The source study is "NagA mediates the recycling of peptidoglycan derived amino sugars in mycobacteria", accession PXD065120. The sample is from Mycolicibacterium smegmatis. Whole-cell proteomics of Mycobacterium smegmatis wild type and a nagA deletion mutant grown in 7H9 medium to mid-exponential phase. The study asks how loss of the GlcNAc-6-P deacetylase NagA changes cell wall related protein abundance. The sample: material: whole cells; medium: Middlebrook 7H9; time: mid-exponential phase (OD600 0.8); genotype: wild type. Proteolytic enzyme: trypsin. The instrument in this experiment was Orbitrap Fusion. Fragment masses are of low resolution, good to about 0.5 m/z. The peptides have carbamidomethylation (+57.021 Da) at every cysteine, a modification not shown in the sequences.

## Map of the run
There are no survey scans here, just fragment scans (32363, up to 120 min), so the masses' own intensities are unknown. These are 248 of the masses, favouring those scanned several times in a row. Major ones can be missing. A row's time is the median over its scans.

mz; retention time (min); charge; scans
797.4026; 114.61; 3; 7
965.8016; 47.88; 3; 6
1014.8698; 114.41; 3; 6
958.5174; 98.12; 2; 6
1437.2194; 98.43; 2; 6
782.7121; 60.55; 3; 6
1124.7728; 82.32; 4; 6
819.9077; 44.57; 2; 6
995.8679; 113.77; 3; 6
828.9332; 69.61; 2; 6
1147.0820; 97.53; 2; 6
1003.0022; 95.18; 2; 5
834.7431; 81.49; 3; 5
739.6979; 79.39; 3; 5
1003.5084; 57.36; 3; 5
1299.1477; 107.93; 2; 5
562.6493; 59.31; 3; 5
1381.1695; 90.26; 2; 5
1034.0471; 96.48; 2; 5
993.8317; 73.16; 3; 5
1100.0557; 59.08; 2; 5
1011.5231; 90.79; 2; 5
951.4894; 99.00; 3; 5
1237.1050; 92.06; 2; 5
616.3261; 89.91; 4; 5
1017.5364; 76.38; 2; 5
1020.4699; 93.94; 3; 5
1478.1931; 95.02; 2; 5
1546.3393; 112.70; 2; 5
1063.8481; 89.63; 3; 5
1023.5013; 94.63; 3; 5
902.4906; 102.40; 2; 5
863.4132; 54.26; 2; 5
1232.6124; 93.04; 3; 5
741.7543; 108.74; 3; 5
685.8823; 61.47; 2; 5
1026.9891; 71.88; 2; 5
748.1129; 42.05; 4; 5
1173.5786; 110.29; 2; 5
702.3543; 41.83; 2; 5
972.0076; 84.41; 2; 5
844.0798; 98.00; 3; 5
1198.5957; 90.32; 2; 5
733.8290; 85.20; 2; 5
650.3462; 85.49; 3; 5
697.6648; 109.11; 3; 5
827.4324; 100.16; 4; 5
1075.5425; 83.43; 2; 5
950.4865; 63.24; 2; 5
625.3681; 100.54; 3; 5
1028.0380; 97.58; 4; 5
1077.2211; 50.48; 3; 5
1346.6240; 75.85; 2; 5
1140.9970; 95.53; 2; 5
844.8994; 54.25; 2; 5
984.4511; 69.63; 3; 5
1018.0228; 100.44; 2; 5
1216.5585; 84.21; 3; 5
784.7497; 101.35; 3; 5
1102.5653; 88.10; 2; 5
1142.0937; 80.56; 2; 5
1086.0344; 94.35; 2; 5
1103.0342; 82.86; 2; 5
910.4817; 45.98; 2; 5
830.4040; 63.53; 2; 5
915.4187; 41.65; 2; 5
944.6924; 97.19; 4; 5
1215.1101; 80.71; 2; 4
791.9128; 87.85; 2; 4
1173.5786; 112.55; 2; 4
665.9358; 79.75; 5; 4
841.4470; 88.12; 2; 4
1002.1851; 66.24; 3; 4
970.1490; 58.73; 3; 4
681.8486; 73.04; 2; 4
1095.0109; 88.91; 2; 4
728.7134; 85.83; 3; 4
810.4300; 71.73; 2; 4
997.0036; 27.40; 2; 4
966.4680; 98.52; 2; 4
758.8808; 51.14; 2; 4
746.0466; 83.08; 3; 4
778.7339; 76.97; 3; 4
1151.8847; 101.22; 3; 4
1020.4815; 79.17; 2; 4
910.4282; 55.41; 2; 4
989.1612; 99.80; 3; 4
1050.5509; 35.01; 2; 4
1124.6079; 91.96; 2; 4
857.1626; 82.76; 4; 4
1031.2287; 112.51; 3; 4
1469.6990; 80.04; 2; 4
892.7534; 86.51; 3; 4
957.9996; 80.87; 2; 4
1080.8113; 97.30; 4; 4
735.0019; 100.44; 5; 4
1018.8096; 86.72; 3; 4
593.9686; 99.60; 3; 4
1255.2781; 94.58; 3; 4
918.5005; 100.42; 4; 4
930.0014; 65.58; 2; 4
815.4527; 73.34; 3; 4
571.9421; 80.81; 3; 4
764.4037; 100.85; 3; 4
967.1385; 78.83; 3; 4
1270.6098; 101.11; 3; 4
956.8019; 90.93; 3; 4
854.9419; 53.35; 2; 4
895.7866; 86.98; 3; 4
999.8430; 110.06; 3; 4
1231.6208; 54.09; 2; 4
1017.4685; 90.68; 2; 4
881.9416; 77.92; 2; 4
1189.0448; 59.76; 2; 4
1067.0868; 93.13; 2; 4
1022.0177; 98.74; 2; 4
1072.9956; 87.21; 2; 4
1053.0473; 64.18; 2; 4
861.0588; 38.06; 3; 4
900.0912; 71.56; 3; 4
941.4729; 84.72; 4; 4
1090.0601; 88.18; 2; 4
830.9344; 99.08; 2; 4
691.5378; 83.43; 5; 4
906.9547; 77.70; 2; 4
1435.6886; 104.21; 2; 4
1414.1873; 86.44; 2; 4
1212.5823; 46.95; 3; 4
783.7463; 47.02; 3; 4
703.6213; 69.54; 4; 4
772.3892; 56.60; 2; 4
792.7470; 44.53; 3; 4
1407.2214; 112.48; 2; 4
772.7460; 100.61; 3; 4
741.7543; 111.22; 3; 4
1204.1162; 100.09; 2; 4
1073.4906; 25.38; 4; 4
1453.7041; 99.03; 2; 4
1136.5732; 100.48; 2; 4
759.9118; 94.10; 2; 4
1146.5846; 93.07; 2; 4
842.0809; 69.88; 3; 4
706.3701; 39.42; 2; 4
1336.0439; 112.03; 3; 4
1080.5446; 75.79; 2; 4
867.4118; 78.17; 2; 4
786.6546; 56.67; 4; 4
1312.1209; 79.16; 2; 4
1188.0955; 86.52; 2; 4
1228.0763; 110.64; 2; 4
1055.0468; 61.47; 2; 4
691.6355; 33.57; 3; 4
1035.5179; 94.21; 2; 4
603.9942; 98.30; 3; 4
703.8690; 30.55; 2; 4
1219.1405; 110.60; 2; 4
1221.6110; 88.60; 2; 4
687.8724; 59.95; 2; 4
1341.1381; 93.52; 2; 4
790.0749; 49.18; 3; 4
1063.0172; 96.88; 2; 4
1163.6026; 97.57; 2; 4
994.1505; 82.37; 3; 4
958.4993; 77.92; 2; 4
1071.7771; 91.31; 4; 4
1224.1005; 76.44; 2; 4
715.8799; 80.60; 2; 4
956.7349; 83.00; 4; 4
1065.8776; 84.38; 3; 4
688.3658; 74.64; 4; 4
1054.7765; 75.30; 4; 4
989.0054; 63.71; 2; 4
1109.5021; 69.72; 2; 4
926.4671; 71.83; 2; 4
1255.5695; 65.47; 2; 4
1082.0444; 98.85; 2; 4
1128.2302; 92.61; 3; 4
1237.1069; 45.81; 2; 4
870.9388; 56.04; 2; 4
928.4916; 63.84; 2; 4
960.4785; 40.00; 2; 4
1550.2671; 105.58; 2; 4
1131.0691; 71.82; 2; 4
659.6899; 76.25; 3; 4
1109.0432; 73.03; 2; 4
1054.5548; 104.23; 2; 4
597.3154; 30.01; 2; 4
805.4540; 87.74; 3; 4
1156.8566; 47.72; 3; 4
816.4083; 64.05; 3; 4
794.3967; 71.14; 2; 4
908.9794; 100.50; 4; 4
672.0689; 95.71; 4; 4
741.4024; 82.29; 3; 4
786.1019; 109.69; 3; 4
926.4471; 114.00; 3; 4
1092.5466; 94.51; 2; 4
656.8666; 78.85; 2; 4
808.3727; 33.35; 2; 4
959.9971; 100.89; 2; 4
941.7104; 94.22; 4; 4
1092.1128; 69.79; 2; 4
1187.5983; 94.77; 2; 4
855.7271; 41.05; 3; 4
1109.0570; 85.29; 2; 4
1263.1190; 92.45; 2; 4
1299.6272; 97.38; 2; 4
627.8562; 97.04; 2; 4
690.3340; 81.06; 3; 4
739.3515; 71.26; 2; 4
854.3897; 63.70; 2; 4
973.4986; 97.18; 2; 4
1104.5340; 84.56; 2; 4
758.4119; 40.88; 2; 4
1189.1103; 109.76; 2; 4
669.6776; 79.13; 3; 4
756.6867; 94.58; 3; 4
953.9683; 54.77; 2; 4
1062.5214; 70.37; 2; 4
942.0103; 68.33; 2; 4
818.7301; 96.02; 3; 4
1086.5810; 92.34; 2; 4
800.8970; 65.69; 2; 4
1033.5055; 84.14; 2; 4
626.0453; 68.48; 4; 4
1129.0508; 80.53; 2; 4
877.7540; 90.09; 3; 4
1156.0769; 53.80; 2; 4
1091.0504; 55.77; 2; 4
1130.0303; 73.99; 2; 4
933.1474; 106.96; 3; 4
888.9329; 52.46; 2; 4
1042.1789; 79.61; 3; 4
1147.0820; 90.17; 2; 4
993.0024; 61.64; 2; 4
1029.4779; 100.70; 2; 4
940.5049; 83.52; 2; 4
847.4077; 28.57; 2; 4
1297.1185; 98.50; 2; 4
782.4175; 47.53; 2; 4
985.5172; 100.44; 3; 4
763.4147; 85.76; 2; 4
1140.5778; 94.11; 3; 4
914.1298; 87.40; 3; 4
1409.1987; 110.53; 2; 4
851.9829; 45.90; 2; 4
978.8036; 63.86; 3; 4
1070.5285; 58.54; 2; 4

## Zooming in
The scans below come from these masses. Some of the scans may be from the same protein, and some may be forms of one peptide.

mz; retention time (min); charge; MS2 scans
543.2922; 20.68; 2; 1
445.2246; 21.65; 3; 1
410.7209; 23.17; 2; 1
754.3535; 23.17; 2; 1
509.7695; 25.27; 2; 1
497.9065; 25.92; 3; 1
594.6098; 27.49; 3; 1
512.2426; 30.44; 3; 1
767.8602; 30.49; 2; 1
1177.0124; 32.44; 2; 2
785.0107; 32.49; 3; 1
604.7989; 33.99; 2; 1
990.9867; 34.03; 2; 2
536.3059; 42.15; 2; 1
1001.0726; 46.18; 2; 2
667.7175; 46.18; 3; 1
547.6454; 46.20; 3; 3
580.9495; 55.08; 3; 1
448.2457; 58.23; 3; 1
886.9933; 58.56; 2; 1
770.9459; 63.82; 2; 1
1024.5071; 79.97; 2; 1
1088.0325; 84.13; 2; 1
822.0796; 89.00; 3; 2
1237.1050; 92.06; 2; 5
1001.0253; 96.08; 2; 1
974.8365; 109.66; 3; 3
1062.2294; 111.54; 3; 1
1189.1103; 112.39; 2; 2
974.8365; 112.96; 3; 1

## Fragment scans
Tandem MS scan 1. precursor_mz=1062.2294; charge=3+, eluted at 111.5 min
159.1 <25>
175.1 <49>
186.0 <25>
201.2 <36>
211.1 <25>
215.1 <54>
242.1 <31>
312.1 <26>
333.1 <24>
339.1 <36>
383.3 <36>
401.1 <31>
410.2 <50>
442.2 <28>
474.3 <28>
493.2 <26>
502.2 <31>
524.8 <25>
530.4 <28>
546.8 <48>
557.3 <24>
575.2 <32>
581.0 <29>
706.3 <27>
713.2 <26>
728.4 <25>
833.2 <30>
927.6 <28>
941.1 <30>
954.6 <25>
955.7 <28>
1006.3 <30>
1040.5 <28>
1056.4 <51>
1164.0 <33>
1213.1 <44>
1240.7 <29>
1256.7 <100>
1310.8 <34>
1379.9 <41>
Call: ELGGAFVSVDVTETDQIIAAVDKAAELGPLR [highly likely, 90%]
Annotation: 175.1 (y1); 215.1 (a2); 339.1 (b4-H2O); 410.2 (b5-H2O); 442.2 (y4); 557.3 (b6-H2O); 575.2 (b6); 833.2 (y16++); 941.1 (y18++); 954.6 (y9); 1213.1 (y23++); 1310.8 (y13)

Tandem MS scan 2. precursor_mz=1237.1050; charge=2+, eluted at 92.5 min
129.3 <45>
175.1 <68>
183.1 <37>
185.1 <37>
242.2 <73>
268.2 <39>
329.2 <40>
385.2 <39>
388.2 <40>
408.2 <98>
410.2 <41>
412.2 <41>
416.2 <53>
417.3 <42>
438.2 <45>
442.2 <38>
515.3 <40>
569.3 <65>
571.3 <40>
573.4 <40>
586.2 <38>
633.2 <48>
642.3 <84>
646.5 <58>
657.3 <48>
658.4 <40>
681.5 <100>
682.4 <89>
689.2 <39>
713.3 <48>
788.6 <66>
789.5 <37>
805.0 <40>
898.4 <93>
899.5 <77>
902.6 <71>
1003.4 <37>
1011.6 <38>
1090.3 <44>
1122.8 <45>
Call: GAIVNMTSVAAFDGQIGQAAYSSSK [highly likely, 90%]
Annotation: 242.2 (b3); 408.2 (y4); 438.2 (b5-NH3); 571.3 (y5); 586.2 (b6); 642.3 (y6); 713.3 (y7); 898.4 (y9); 1011.6 (y10)

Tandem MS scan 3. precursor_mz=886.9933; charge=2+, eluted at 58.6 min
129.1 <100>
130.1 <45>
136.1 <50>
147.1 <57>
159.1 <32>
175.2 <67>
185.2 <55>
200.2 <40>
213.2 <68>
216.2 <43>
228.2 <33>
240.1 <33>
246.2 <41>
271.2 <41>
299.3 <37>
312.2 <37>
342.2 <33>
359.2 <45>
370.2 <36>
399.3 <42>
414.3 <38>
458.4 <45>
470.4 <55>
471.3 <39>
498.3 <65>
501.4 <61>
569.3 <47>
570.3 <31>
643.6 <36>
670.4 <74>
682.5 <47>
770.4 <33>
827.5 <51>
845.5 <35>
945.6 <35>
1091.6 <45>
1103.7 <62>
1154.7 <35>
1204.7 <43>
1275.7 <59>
Call: KAGAAVALYEEPDVLVK [almost certain, 99%]
Annotation: 129.1 (y1-H2O); 136.1 (Imm-Y); 147.1 (y1); 200.2 (b2); 228.2 (y2-H2O); 240.1 (b3-NH3); 246.2 (y2); 359.2 (y3); 399.3 (b5); 458.4 (y4); 498.3 (b6); 569.3 (b7); 670.4 (y6); 682.5 (b8); 827.5 (b9-H2O); 845.5 (b9); 1091.6 (y9); 1103.7 (b11); 1204.7 (y10); 1275.7 (y11)

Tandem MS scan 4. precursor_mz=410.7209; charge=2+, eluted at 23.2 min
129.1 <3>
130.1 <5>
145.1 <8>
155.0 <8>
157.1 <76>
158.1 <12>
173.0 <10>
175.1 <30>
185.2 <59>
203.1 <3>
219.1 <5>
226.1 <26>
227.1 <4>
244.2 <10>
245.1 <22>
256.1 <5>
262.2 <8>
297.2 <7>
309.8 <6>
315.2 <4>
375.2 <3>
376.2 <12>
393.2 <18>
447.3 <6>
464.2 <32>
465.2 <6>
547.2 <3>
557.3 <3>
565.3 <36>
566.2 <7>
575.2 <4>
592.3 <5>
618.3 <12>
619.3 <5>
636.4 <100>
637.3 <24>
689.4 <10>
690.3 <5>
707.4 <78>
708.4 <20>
Call: IAATAMSR [almost certain, 99%]
Annotation: 157.1 (a2); 175.1 (y1); 185.2 (b2); 244.2 (y2-H2O); 245.1 (y2-NH3); 256.1 (b3); 262.2 (y2); 375.2 (y3-H2O); 376.2 (y3-NH3); 393.2 (y3); 447.3 (y4-NH3); 464.2 (y4); 465.2 (y4 M+1); 547.2 (y5-H2O); 565.3 (y5); 566.2 (y5 M+1); 618.3 (y6-H2O or a7); 636.4 (y6); 637.3 (y6 M+1); 689.4 (y7-H2O); 707.4 (y7); 708.4 (y7 M+1)

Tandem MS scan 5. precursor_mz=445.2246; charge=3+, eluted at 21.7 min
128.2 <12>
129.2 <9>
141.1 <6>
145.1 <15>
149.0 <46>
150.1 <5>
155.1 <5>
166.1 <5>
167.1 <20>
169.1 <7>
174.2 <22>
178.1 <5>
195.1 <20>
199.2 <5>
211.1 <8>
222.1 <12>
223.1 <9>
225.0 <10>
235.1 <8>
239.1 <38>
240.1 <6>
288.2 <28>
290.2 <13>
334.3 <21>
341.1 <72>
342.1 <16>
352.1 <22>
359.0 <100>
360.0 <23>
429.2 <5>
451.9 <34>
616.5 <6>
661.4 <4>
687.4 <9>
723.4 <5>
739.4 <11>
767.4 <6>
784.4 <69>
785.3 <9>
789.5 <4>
Call: TASEGVKEEDIR [highly likely, 90%]
Annotation: 145.1 (a2); 155.1 (b2-H2O); 195.1 (b4++); 288.2 (y2); 359.0 (y9+++); 661.4 (y5); 784.4 (b8-H2O); 785.3 (b8-H2O M+1); 789.5 (y6)

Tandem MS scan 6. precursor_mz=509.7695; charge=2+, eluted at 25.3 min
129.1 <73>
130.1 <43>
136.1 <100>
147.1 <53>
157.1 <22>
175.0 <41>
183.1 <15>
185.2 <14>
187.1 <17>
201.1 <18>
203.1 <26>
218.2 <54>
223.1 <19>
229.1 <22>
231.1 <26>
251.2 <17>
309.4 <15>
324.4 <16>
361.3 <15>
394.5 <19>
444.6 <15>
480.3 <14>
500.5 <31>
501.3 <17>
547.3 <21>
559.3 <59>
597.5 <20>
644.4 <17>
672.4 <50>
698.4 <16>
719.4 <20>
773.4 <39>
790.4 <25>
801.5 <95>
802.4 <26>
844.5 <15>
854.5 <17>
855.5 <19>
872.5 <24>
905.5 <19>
Call: RWSEIEAK [almost certain, 98%]
Annotation: 129.1 (a1); 147.1 (y1); 201.1 (y2-NH3); 218.2 (y2); 231.1 (y4++); 500.5 (prec-H2O++); 559.3 (b4); 672.4 (b5); 801.5 (b6); 802.4 (b6 M+1); 844.5 (y7-H2O or a7); 854.5 (b7-H2O); 872.5 (b7)

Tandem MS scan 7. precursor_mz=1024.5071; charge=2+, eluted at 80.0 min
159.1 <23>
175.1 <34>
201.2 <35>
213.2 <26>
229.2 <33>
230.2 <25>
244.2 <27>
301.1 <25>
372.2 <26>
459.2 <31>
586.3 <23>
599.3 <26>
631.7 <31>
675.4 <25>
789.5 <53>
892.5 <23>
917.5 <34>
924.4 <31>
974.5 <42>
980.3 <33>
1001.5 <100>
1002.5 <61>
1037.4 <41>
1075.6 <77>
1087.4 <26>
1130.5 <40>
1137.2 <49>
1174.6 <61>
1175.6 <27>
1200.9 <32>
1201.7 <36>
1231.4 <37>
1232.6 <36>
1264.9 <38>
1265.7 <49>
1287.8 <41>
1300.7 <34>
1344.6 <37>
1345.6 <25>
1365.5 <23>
Call: MDIN(deam)GASAIVTGGASGIGAASAR [more likely than not, 80%]
Annotation: 175.1 (y1); 229.2 (b2-H2O or y2-NH3); 459.2 (y11++); 586.3 (b6-NH3); 789.5 (y9); 892.5 (y21-H2O++); 917.5 (y11); 974.5 (y12); 1075.6 (y13); 1174.6 (y14); 1175.6 (y14 M+1); 1287.8 (y15)

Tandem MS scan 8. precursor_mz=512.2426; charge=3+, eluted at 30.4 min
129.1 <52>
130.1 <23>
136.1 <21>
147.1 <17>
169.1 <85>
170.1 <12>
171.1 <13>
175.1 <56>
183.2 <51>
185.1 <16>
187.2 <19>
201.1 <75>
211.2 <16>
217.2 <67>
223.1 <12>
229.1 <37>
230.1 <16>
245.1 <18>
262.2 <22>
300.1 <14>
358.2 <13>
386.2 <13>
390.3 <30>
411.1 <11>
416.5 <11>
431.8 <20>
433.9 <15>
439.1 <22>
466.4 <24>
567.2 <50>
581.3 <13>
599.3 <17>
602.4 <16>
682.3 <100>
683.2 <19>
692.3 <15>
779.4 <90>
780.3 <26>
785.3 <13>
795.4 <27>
Call: TQLDEYSVASHER [highly likely, 90%]
Annotation: 136.1 (Imm-Y); 175.1 (y1); 581.3 (y5-H2O); 599.3 (y5); 785.3 (y7)

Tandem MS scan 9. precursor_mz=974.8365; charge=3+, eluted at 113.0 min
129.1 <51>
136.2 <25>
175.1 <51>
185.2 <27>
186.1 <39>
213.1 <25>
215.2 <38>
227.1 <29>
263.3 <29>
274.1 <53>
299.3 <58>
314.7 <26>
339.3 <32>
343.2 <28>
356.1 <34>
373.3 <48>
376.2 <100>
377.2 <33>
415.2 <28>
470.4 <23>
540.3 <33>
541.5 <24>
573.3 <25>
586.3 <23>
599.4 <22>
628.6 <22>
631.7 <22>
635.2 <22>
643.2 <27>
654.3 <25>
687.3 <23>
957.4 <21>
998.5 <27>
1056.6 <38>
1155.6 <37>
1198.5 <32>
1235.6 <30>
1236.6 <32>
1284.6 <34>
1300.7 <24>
Call: LGKPEELASMVIELITNSYM(ox)NAEVVR [highly likely, 90%]
Annotation: 136.2 (Imm-Y); 175.1 (y1); 263.3 (b5++); 274.1 (y2); 299.3 (b3); 373.3 (y3); 573.3 (y5); 635.2 (b12++); 654.3 (b6); 687.3 (y6); 1056.6 (b10); 1155.6 (b11); 1198.5 (y10)

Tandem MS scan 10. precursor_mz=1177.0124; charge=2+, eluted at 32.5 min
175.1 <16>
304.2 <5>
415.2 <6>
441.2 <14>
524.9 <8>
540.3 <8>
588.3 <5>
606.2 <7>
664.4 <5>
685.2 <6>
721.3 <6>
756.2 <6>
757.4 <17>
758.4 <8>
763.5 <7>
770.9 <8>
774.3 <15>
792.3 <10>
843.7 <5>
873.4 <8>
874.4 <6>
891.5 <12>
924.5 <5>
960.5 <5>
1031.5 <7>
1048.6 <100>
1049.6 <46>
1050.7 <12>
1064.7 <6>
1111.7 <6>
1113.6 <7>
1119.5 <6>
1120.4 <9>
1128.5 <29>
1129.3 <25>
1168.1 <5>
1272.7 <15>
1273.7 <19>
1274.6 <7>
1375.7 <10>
Call: SGSGDSDDAVSPDDPPNTVVHER [highly likely, 90%]
Annotation: 175.1 (y1); 304.2 (y2); 441.2 (y3); 540.3 (y4); 588.3 (b7-H2O); 606.2 (b7); 721.3 (b8); 774.3 (b9-H2O); 792.3 (b9); 873.4 (b10-H2O); 891.5 (b10); 960.5 (b11-H2O); 1031.5 (y9-NH3); 1048.6 (y9); 1049.6 (y9 M+1); 1168.1 (prec-H2O++); 1375.7 (y12)

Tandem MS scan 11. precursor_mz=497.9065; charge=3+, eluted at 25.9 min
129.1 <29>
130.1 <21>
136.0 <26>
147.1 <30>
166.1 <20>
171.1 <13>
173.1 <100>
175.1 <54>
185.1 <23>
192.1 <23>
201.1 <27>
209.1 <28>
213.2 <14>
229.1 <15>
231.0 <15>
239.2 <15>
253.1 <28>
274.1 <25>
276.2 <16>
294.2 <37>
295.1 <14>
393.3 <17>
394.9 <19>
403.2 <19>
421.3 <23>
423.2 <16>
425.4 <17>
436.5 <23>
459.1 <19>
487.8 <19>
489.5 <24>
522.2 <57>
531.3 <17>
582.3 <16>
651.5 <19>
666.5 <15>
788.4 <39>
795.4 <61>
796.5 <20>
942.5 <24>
Call: VPDHTPGEHPMFK [almost certain, 98%]
Annotation: 129.1 (y1-H2O); 147.1 (y1); 213.2 (y3++); 294.2 (y2); 394.9 (y6++); 423.2 (y7++); 522.2 (y4); 788.4 (y6); 942.5 (y8)

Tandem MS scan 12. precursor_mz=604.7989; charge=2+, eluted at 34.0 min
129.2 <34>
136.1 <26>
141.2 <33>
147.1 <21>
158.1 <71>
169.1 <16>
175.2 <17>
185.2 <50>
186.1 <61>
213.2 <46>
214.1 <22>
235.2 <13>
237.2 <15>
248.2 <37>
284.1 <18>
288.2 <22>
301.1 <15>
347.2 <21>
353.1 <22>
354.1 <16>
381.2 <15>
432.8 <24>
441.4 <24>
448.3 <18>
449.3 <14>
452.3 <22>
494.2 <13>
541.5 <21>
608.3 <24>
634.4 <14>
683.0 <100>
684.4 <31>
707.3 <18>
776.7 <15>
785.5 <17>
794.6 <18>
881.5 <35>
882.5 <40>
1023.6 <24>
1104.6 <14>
Call: NANDSVNFVTK [almost certain, 98%]
Annotation: 147.1 (y1); 158.1 (a2); 169.1 (b2-NH3); 186.1 (b2); 248.2 (y2); 347.2 (y3); 494.2 (y4); 608.3 (y5); 707.3 (y6); 1023.6 (y9)

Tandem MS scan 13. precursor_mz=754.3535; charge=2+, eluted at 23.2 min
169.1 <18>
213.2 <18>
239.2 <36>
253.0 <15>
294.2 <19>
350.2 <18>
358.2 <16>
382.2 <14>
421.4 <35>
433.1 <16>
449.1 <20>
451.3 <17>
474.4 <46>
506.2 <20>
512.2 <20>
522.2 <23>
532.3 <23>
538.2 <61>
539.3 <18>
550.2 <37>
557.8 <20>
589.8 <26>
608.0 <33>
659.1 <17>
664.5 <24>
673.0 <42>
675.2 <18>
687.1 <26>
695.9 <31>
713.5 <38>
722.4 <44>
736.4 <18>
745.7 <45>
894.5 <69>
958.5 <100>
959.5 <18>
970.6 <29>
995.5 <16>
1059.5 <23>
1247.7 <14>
Call: VPDHTPGEHPM(ox)FK [highly likely, 90%]
Annotation: 169.1 (a2); 294.2 (y2 or b3-H2O); 449.1 (b4); 522.2 (a5); 532.3 (b5-H2O); 538.2 (y4); 539.3 (y4 M+1); 550.2 (b5); 589.8 (y10-H2O++); 608.0 (b11++); 675.2 (y5); 745.7 (prec-H2O++); 958.5 (y8); 959.5 (y8 M+1); 970.6 (b9); 1059.5 (y9)

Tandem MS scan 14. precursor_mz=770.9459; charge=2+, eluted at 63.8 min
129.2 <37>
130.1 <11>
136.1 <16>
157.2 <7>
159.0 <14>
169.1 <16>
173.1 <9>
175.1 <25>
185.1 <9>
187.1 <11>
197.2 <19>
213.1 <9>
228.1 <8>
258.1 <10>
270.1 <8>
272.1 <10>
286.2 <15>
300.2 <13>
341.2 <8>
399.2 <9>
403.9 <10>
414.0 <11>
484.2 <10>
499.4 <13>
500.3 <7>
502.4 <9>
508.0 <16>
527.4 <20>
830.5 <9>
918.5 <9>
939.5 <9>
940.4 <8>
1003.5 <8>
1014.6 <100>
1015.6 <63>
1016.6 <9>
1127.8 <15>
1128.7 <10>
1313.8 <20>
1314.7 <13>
Call: KVWLPSGGTLVIDR [highly likely, 90%]
Annotation: 157.2 (y1-H2O); 159.0 (Imm-W); 175.1 (y1); 228.1 (b2); 272.1 (y2-H2O); 499.4 (a4); 502.4 (y4); 508.0 (y10++); 527.4 (b4); 830.5 (y8); 1014.6 (y10); 1015.6 (y10 M+1); 1127.8 (y11); 1128.7 (y11 M+1); 1313.8 (y12); 1314.7 (y12 M+1)

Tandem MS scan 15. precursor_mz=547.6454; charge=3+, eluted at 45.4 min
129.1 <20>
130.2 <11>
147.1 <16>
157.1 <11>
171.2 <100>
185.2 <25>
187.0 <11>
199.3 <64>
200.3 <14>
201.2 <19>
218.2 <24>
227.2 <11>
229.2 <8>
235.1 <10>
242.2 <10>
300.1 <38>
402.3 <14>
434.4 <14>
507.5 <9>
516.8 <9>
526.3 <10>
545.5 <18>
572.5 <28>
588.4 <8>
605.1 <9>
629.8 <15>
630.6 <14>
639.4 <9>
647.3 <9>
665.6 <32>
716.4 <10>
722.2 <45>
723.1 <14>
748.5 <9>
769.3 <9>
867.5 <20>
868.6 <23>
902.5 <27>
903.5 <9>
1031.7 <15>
Call: VVIADLQADKGEALAK [almost certain, 99%]
Annotation: 129.1 (y1-H2O); 147.1 (y1); 171.2 (a2); 199.3 (b2); 218.2 (y2); 402.3 (y4); 572.5 (y11++); 588.4 (y6); 629.8 (y12++); 647.3 (b13-NH3++ or b13-H2O++); 665.6 (y13++); 716.4 (y7); 722.2 (y14++); 902.5 (y9); 903.5 (y9 M+1)

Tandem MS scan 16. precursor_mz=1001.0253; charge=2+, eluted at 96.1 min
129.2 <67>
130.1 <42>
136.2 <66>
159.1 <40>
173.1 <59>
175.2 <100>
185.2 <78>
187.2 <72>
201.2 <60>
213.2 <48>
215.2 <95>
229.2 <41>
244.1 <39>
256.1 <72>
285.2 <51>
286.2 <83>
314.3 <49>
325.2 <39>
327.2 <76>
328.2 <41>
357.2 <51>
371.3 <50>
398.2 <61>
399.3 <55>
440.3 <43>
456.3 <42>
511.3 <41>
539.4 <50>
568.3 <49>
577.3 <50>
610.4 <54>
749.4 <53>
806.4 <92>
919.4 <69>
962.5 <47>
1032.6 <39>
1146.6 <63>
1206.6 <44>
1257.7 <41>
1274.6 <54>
Call: TLVATAAVQNLLGGDEAMAR [almost certain, 99%]
Annotation: 175.2 (y1); 187.2 (a2); 215.2 (b2); 286.2 (a3); 314.3 (b3); 539.4 (b6-H2O); 577.3 (y5); 610.4 (b7-H2O); 749.4 (y7); 806.4 (y8); 919.4 (y9); 1032.6 (y10); 1146.6 (y11); 1274.6 (y12)

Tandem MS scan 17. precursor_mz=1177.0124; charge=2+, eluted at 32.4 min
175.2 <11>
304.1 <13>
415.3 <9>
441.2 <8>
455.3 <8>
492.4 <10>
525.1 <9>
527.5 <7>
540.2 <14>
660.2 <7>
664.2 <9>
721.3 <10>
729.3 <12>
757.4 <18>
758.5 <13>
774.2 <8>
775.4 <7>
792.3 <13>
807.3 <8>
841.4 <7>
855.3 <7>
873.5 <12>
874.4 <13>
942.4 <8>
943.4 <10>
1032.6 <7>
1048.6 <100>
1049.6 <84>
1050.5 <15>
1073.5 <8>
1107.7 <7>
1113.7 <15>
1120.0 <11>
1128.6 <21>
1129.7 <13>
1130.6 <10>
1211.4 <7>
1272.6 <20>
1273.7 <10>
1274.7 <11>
The same precursor as scan 10 and at about the same time. Recurring here: scan 10's b8, b9, y1, y2, y3, y4 and y9.
Call: SGSGDSDDAVSPDDPPNTVVHER [highly likely, 90%]
Annotation: 175.2 (y1); 304.1 (y2); 441.2 (y3); 540.2 (y4); 721.3 (b8); 774.2 (b9-H2O); 792.3 (b9); 873.5 (b10-H2O); 874.4 (y16++); 1048.6 (y9); 1049.6 (y9 M+1)

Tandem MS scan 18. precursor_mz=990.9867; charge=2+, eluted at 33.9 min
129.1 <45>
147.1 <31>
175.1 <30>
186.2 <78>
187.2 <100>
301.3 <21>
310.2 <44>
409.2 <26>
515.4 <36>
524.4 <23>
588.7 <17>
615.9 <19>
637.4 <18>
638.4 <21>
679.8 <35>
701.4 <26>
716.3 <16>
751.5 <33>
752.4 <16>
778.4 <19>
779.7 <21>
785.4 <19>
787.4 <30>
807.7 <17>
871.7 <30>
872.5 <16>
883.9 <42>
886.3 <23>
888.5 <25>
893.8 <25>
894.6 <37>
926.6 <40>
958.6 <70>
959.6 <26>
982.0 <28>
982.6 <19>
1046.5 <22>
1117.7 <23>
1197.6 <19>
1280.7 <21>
Call: TIGKDGEYASAHNLDVYK [almost certain, 99%]
Annotation: 129.1 (y1-H2O); 147.1 (y1); 187.2 (a2); 310.2 (y2); 409.2 (y3); 515.4 (b5); 524.4 (y4); 615.9 (b12++); 637.4 (y5); 701.4 (b7); 751.5 (y6); 752.4 (y6 M+1); 883.9 (y16++); 888.5 (y7); 982.0 (prec-H2O++); 1046.5 (y9); 1117.7 (y10); 1280.7 (y11)

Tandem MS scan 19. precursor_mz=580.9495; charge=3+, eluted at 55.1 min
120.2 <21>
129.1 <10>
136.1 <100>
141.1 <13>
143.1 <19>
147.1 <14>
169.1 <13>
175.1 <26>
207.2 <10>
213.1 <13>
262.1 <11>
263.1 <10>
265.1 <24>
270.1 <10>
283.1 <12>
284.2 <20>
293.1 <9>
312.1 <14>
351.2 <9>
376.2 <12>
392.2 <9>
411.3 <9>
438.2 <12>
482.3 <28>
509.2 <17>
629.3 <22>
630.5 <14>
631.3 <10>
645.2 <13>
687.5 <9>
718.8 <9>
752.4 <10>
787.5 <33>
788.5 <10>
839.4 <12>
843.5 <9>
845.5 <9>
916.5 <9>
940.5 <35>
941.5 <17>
Call: YEPAGPDAPDVFAVHR [almost certain, 99%]
Annotation: 120.2 (Imm-F); 136.1 (Imm-Y); 175.1 (y1); 265.1 (a2); 293.1 (b2); 312.1 (y2); 376.2 (y10+++); 392.2 (b8-H2O++); 411.3 (y3); 482.3 (y4); 629.3 (y5); 843.5 (y7); 940.5 (y8); 941.5 (y8 M+1)

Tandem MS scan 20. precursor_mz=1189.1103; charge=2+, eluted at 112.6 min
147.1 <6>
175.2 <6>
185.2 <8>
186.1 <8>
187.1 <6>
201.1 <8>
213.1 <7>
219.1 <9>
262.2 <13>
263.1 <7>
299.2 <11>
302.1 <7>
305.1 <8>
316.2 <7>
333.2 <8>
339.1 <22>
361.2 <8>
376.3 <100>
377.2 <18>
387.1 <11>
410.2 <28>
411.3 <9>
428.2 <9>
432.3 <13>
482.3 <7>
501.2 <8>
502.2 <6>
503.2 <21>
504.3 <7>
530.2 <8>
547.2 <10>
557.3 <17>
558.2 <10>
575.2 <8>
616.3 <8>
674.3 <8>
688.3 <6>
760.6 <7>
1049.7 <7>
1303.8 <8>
Compared with scan 1, this peptide measures about 807.46 Da lighter. Recurring here: scan 1's b6. Moved by the same mass: scan 1's y9 to 147.1 (y1 here), y13 to 503.2 (y5 here).
Call: ELGGAFVSVDVTETDQIIAAVDK [highly likely, 90%]
Annotation: 147.1 (y1); 262.2 (y2); 339.1 (b4-H2O); 361.2 (y3); 410.2 (b5-H2O); 411.3 (b5-H2O M+1); 428.2 (b5); 432.3 (y4); 503.2 (y5); 504.3 (y5 M+1); 547.2 (a6); 557.3 (b6-H2O); 575.2 (b6); 616.3 (y6); 674.3 (b7)

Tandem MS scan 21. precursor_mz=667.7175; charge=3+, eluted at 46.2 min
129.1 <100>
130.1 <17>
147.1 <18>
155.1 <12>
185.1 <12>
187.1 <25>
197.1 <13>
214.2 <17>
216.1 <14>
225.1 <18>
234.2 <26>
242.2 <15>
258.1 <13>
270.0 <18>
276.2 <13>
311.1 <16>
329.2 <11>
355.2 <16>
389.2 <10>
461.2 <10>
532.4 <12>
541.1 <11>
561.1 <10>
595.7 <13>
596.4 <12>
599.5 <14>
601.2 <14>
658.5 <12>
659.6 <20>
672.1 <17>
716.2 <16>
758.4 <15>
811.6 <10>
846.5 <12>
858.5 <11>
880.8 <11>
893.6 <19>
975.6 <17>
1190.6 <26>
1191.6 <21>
Call: KIEQALKPGDYVVVQVSK [almost certain, 99%]
Annotation: 129.1 (y1-H2O); 147.1 (y1); 214.2 (a2); 216.1 (y2-H2O); 225.1 (b2-NH3); 234.2 (y2); 242.2 (b2); 461.2 (y4); 541.1 (b10++); 595.7 (y11++); 672.1 (b12++); 758.4 (y7); 811.6 (b7); 880.8 (y16++); 1190.6 (y11); 1191.6 (y11 M+1)

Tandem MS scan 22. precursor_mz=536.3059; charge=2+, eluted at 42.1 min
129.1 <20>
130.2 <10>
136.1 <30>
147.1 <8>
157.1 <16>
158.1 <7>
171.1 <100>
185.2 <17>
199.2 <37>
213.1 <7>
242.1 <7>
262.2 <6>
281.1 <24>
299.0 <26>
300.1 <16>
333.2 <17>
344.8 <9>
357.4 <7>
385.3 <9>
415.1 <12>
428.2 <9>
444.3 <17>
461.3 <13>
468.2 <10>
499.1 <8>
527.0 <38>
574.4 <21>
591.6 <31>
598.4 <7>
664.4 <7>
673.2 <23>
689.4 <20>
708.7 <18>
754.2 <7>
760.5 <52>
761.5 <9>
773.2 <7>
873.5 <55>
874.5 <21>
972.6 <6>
Compared with scan 15, the neutral mass is about 569.32 Da lighter. The peaks in common include scan 15's b2 and y1. Shifted by that mass: scan 15's y9 to 333.2 (y3 here).
Call: VVIADLQADK [almost certain, 99%]
Annotation: 129.1 (y1-H2O); 147.1 (y1); 171.1 (a2); 199.2 (b2); 262.2 (y2); 333.2 (y3); 428.2 (y8-H2O++); 444.3 (y4-NH3); 461.3 (y4); 527.0 (prec-H2O++); 574.4 (y5); 689.4 (y6); 760.5 (y7); 761.5 (y7 M+1); 873.5 (y8); 874.5 (y8 M+1); 972.6 (y9)

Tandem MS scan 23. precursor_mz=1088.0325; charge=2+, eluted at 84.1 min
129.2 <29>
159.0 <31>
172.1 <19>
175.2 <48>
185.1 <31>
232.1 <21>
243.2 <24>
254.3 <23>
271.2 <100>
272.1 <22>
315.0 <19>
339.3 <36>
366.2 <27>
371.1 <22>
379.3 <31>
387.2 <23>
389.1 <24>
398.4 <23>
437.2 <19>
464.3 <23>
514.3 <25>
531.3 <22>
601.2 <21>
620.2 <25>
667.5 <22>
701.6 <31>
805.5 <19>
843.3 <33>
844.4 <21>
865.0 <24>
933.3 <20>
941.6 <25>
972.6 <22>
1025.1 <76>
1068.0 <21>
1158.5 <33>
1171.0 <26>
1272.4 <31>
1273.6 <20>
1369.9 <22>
Call: NGVLYAGEVNWEAAGLGGQNR [highly likely, 90%]
Annotation: 159.0 (Imm-W); 172.1 (b2); 175.2 (y1); 243.2 (a3); 271.2 (b3); 366.2 (b4-H2O); 514.3 (y5-NH3); 531.3 (y5); 601.2 (b6-NH3); 701.6 (y7); 843.3 (y9); 844.4 (y9 M+1); 972.6 (y10); 1158.5 (y11); 1272.4 (y12); 1273.6 (y12 M+1)

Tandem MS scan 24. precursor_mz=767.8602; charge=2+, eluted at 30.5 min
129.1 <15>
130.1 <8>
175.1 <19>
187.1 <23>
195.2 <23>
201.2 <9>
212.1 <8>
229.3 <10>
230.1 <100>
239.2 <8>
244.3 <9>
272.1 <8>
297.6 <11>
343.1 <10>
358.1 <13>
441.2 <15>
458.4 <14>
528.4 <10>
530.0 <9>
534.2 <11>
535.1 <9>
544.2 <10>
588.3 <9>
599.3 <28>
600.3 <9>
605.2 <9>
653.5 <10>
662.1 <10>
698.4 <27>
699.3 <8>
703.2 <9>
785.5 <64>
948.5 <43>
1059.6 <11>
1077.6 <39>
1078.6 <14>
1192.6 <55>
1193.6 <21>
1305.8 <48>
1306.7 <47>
Same neutral mass as scan 8, at another charge and at about the same time. Shared peaks include scan 8's y1, y5 and y7.
Call: TQLDEYSVASHER [almost certain, 99%]
Annotation: 175.1 (y1); 212.1 (b2-H2O); 230.1 (b2); 441.2 (y3 or b4-NH3); 458.4 (b4); 528.4 (y4); 599.3 (y5); 600.3 (y5 M+1); 653.5 (y11++); 698.4 (y6); 699.3 (y6 M+1); 785.5 (y7); 948.5 (y8); 1059.6 (y9-H2O); 1077.6 (y9); 1078.6 (y9 M+1); 1192.6 (y10); 1193.6 (y10 M+1); 1305.8 (y11); 1306.7 (y11 M+1)

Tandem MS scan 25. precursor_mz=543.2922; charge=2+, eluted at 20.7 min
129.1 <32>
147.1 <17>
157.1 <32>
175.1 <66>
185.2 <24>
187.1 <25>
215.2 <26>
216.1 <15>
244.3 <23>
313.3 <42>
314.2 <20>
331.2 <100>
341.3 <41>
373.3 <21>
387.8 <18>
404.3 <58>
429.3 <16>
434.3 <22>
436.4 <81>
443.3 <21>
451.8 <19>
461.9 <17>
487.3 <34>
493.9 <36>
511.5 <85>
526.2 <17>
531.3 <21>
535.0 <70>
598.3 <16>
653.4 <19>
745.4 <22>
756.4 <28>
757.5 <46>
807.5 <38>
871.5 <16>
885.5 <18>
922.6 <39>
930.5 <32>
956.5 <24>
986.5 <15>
Call: VDGGIRM(ox)PPK [almost certain, 99%]
Annotation: 129.1 (y1-H2O); 147.1 (y1); 187.1 (a2); 215.2 (b2); 244.3 (y2); 341.3 (y3); 373.3 (b7++); 436.4 (y8++); 493.9 (y9++); 598.3 (b6); 745.4 (b7); 757.5 (y6); 871.5 (y8); 986.5 (y9)

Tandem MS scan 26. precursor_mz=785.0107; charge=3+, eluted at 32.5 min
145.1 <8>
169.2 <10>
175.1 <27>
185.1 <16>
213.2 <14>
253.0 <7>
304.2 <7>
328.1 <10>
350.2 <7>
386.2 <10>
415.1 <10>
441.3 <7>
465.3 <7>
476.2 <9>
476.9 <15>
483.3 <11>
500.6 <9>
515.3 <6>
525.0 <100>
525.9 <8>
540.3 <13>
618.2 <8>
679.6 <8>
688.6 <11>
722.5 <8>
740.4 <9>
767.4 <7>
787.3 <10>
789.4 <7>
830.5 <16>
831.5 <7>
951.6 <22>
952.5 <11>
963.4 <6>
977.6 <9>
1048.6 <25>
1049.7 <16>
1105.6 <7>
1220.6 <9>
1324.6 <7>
Same neutral mass as scan 10, in a different charge state and at about the same time. Recurring here: scan 10's y1, y2, y3, y4 and y9.
Call: SGSGDSDDAVSPDDPPNTVVHER [highly likely, 90%]
Annotation: 145.1 (b2); 175.1 (y1); 304.2 (y2); 386.2 (b5-H2O); 441.3 (y3); 476.2 (y8++); 525.0 (y9++); 540.3 (y4); 688.6 (y12++); 722.5 (y6-H2O); 740.4 (y6); 951.6 (y8); 952.5 (y8 M+1); 1048.6 (y9); 1049.7 (y9 M+1)

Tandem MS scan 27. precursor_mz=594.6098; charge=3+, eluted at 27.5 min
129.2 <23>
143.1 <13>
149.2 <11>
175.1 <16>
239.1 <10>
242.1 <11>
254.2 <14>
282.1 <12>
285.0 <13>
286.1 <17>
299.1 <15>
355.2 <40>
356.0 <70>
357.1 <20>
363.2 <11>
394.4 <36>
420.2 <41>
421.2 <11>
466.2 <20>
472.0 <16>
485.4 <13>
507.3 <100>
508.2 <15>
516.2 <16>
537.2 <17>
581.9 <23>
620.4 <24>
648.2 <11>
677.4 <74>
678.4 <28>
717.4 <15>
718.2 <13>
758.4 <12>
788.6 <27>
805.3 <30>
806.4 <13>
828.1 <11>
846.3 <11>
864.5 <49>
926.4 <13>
Call: SDKSDDSEIQGISGSTR [almost certain, 99%]
Annotation: 175.1 (y1); 254.2 (y5++); 363.2 (y3); 394.4 (y8-H2O++); 420.2 (y4); 421.2 (y4 M+1); 507.3 (y5); 508.2 (y5 M+1); 516.2 (b5-NH3); 581.9 (b11++); 620.4 (y6); 648.2 (b6); 677.4 (y7); 678.4 (y7 M+1); 717.4 (b7-H2O or y14-H2O++); 805.3 (y8); 806.4 (y8 M+1); 846.3 (b8-H2O); 864.5 (b8)

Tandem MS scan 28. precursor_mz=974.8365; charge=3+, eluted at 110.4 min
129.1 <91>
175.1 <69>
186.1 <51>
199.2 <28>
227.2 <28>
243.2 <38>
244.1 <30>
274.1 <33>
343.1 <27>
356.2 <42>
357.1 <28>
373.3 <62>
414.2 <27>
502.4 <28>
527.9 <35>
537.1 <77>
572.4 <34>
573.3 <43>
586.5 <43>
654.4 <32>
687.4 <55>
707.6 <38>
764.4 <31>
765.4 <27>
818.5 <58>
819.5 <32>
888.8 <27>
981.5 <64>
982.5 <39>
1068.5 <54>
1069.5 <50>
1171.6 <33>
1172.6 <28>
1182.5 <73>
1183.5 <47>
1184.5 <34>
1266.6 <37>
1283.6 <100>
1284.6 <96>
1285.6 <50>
Same precursor as scan 9, but 3 min earlier. A modification may sit on another residue here, which would move the fragments between the two sites. Recurring here: scan 9's b6, y1, y2, y3, y5 and y6.
Call: LGKPEELASM(ox)VIELITNSYMNAEVVR [almost certain, 99%]
Annotation: 175.1 (y1); 274.1 (y2); 373.3 (y3); 502.4 (y4); 537.1 (b10++); 573.3 (y5); 586.5 (b11++); 654.4 (b6); 687.4 (y6); 707.6 (b13++); 764.4 (b14++); 818.5 (y7); 819.5 (y7 M+1); 981.5 (y8); 982.5 (y8 M+1); 1068.5 (y9); 1171.6 (b11); 1172.6 (b11 M+1); 1182.5 (y10); 1183.5 (y10 M+1); 1283.6 (y11)

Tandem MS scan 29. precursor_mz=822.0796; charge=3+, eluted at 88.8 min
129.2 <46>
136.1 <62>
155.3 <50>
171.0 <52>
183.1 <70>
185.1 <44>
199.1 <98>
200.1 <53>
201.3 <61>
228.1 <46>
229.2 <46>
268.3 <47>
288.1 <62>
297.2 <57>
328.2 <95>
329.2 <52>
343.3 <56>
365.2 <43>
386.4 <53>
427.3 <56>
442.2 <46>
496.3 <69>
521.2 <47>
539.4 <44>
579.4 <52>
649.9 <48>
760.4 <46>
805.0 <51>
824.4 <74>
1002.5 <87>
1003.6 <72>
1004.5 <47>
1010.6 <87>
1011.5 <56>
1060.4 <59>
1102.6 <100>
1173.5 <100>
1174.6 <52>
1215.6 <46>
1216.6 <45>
Call: VNTVAPGLIDTPIYGEGEGSEAFK [about even, 60%]
Annotation: 129.2 (y1-H2O); 136.1 (Imm-Y); 365.2 (y3); 824.4 (y8); 1010.6 (y10); 1011.5 (y10 M+1); 1173.5 (y11); 1174.6 (y11 M+1)

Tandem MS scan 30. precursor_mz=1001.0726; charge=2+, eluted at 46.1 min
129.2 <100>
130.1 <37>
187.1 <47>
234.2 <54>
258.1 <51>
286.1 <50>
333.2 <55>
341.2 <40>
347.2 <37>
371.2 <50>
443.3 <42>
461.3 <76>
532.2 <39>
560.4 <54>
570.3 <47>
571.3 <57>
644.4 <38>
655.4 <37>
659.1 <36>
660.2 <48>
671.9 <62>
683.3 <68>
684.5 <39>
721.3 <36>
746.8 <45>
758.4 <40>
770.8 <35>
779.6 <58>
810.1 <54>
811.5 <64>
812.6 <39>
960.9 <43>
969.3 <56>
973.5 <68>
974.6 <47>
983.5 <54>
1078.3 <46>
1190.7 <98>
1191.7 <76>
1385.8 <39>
Same neutral mass as scan 21, in a different charge state and at about the same time. The peaks in common include scan 21's b7, b12++, y2, y4, y7 and y11.
Call: KIEQALKPGDYVVVQVSK [almost certain, 99%]
Annotation: 234.2 (y2); 333.2 (y3); 371.2 (b3); 461.3 (y4); 560.4 (y5); 570.3 (b5); 655.4 (a6); 660.2 (y12++); 671.9 (b12++); 683.3 (b6); 684.5 (b6 M+1); 758.4 (y7); 811.5 (b7); 812.6 (b7 M+1); 1190.7 (y11); 1191.7 (y11 M+1)

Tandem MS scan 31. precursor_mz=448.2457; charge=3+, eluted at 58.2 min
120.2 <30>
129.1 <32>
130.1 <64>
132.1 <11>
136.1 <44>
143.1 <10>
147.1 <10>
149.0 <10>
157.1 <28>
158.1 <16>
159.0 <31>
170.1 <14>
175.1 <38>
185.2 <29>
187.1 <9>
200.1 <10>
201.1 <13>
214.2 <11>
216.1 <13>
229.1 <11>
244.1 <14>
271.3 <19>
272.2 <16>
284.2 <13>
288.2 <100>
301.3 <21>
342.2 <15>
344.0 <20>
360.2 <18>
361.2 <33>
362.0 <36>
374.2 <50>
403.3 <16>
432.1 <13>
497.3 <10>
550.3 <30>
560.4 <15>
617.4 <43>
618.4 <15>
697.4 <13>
Call: ALVNSAGIGWAQR [almost certain, 99%]
Annotation: 157.1 (a2 or y1-H2O); 159.0 (Imm-W); 175.1 (y1); 185.2 (b2); 284.2 (b3); 374.2 (y3); 560.4 (y4); 617.4 (y5); 618.4 (y5 M+1)

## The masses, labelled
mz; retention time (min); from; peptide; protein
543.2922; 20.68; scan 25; VDGGIRM(ox)PPK; Short-chain dehydrogenase/reductase SDR (I7F4Z3)
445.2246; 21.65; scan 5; TASEGVKEEDIR; rne
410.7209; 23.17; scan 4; IAATAMSR; Short-chain dehydrogenase/reductase SDR (I7F4Z3)
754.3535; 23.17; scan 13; VPDHTPGEHPM(ox)FK; rne
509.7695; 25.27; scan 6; RWSEIEAK; rne
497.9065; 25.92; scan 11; VPDHTPGEHPMFK; rne
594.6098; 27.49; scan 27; SDKSDDSEIQGISGSTR; rne
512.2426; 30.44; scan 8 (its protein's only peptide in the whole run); TQLDEYSVASHER; Acyl-CoA dehydrogenase (A0R1Q1) (rests on one peptide)
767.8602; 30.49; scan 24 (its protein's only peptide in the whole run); TQLDEYSVASHER; Acyl-CoA dehydrogenase (A0R1Q1) (rests on one peptide)
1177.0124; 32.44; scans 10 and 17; SGSGDSDDAVSPDDPPNTVVHER; rne
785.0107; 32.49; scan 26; SGSGDSDDAVSPDDPPNTVVHER; rne
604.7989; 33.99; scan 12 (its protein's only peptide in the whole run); NANDSVNFVTK; Secreted protein (A0QY09) (rests on one peptide)
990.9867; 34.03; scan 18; TIGKDGEYASAHNLDVYK; Short-chain dehydrogenase/reductase SDR (I7F4Z3)
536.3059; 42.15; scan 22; VVIADLQADK; Short-chain dehydrogenase/reductase SDR (I7F4Z3)
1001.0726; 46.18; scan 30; KIEQALKPGDYVVVQVSK; rne
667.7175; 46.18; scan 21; KIEQALKPGDYVVVQVSK; rne
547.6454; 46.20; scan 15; VVIADLQADKGEALAK; Short-chain dehydrogenase/reductase SDR (I7F4Z3)
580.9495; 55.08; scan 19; YEPAGPDAPDVFAVHR; rne
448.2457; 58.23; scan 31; ALVNSAGIGWAQR; Short-chain dehydrogenase/reductase SDR (I7F4Z3)
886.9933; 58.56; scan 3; KAGAAVALYEEPDVLVK; rne
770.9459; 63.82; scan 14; KVWLPSGGTLVIDR; rne
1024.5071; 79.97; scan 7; MDIN(deam)GASAIVTGGASGIGAASAR (uncertain); Short-chain dehydrogenase/reductase SDR (I7F4Z3), if the peptide is right
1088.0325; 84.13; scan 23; NGVLYAGEVNWEAAGLGGQNR; rne
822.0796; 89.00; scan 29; VNTVAPGLIDTPIYGEGEGSEAFK (uncertain); Short-chain dehydrogenase/reductase SDR (I7F4Z3), if the peptide is right
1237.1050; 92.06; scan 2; GAIVNMTSVAAFDGQIGQAAYSSSK; Short-chain dehydrogenase/reductase SDR (I7F4Z3)
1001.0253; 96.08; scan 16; TLVATAAVQNLLGGDEAMAR; Short chain dehydrogenase (A0QTM2)
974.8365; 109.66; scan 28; LGKPEELASM(ox)VIELITNSYMNAEVVR; Short-chain dehydrogenase/reductase SDR (I7F4Z3)
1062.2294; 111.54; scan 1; ELGGAFVSVDVTETDQIIAAVDKAAELGPLR; Short-chain dehydrogenase/reductase SDR (I7F4Z3)
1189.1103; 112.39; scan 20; ELGGAFVSVDVTETDQIIAAVDK; Short-chain dehydrogenase/reductase SDR (I7F4Z3)
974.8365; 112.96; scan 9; LGKPEELASMVIELITNSYM(ox)NAEVVR; Short-chain dehydrogenase/reductase SDR (I7F4Z3)

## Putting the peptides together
- Scans 1, 2, 4, 9, 15, 18, 20, 22, 25, 28 and 31: 10 peptides of Short-chain dehydrogenase/reductase SDR (MSMEI_0209, I7F4Z3). These scans cover residues 32-109, 125-132, 142-166 and 223-258 of its 258 residues. Scans 7 and 29 may belong here too.
- Scans 3, 5, 6, 10, 11, 13, 14, 17, 19, 21, 23, 26, 27 and 30: 10 peptides of Ribonuclease E (rne, A0R152). These scans cover residues 301-323, 330-346, 453-491, 553-564, 573-580, 588-604, 646-661, 673-686 and 854-866 of its 1037 residues.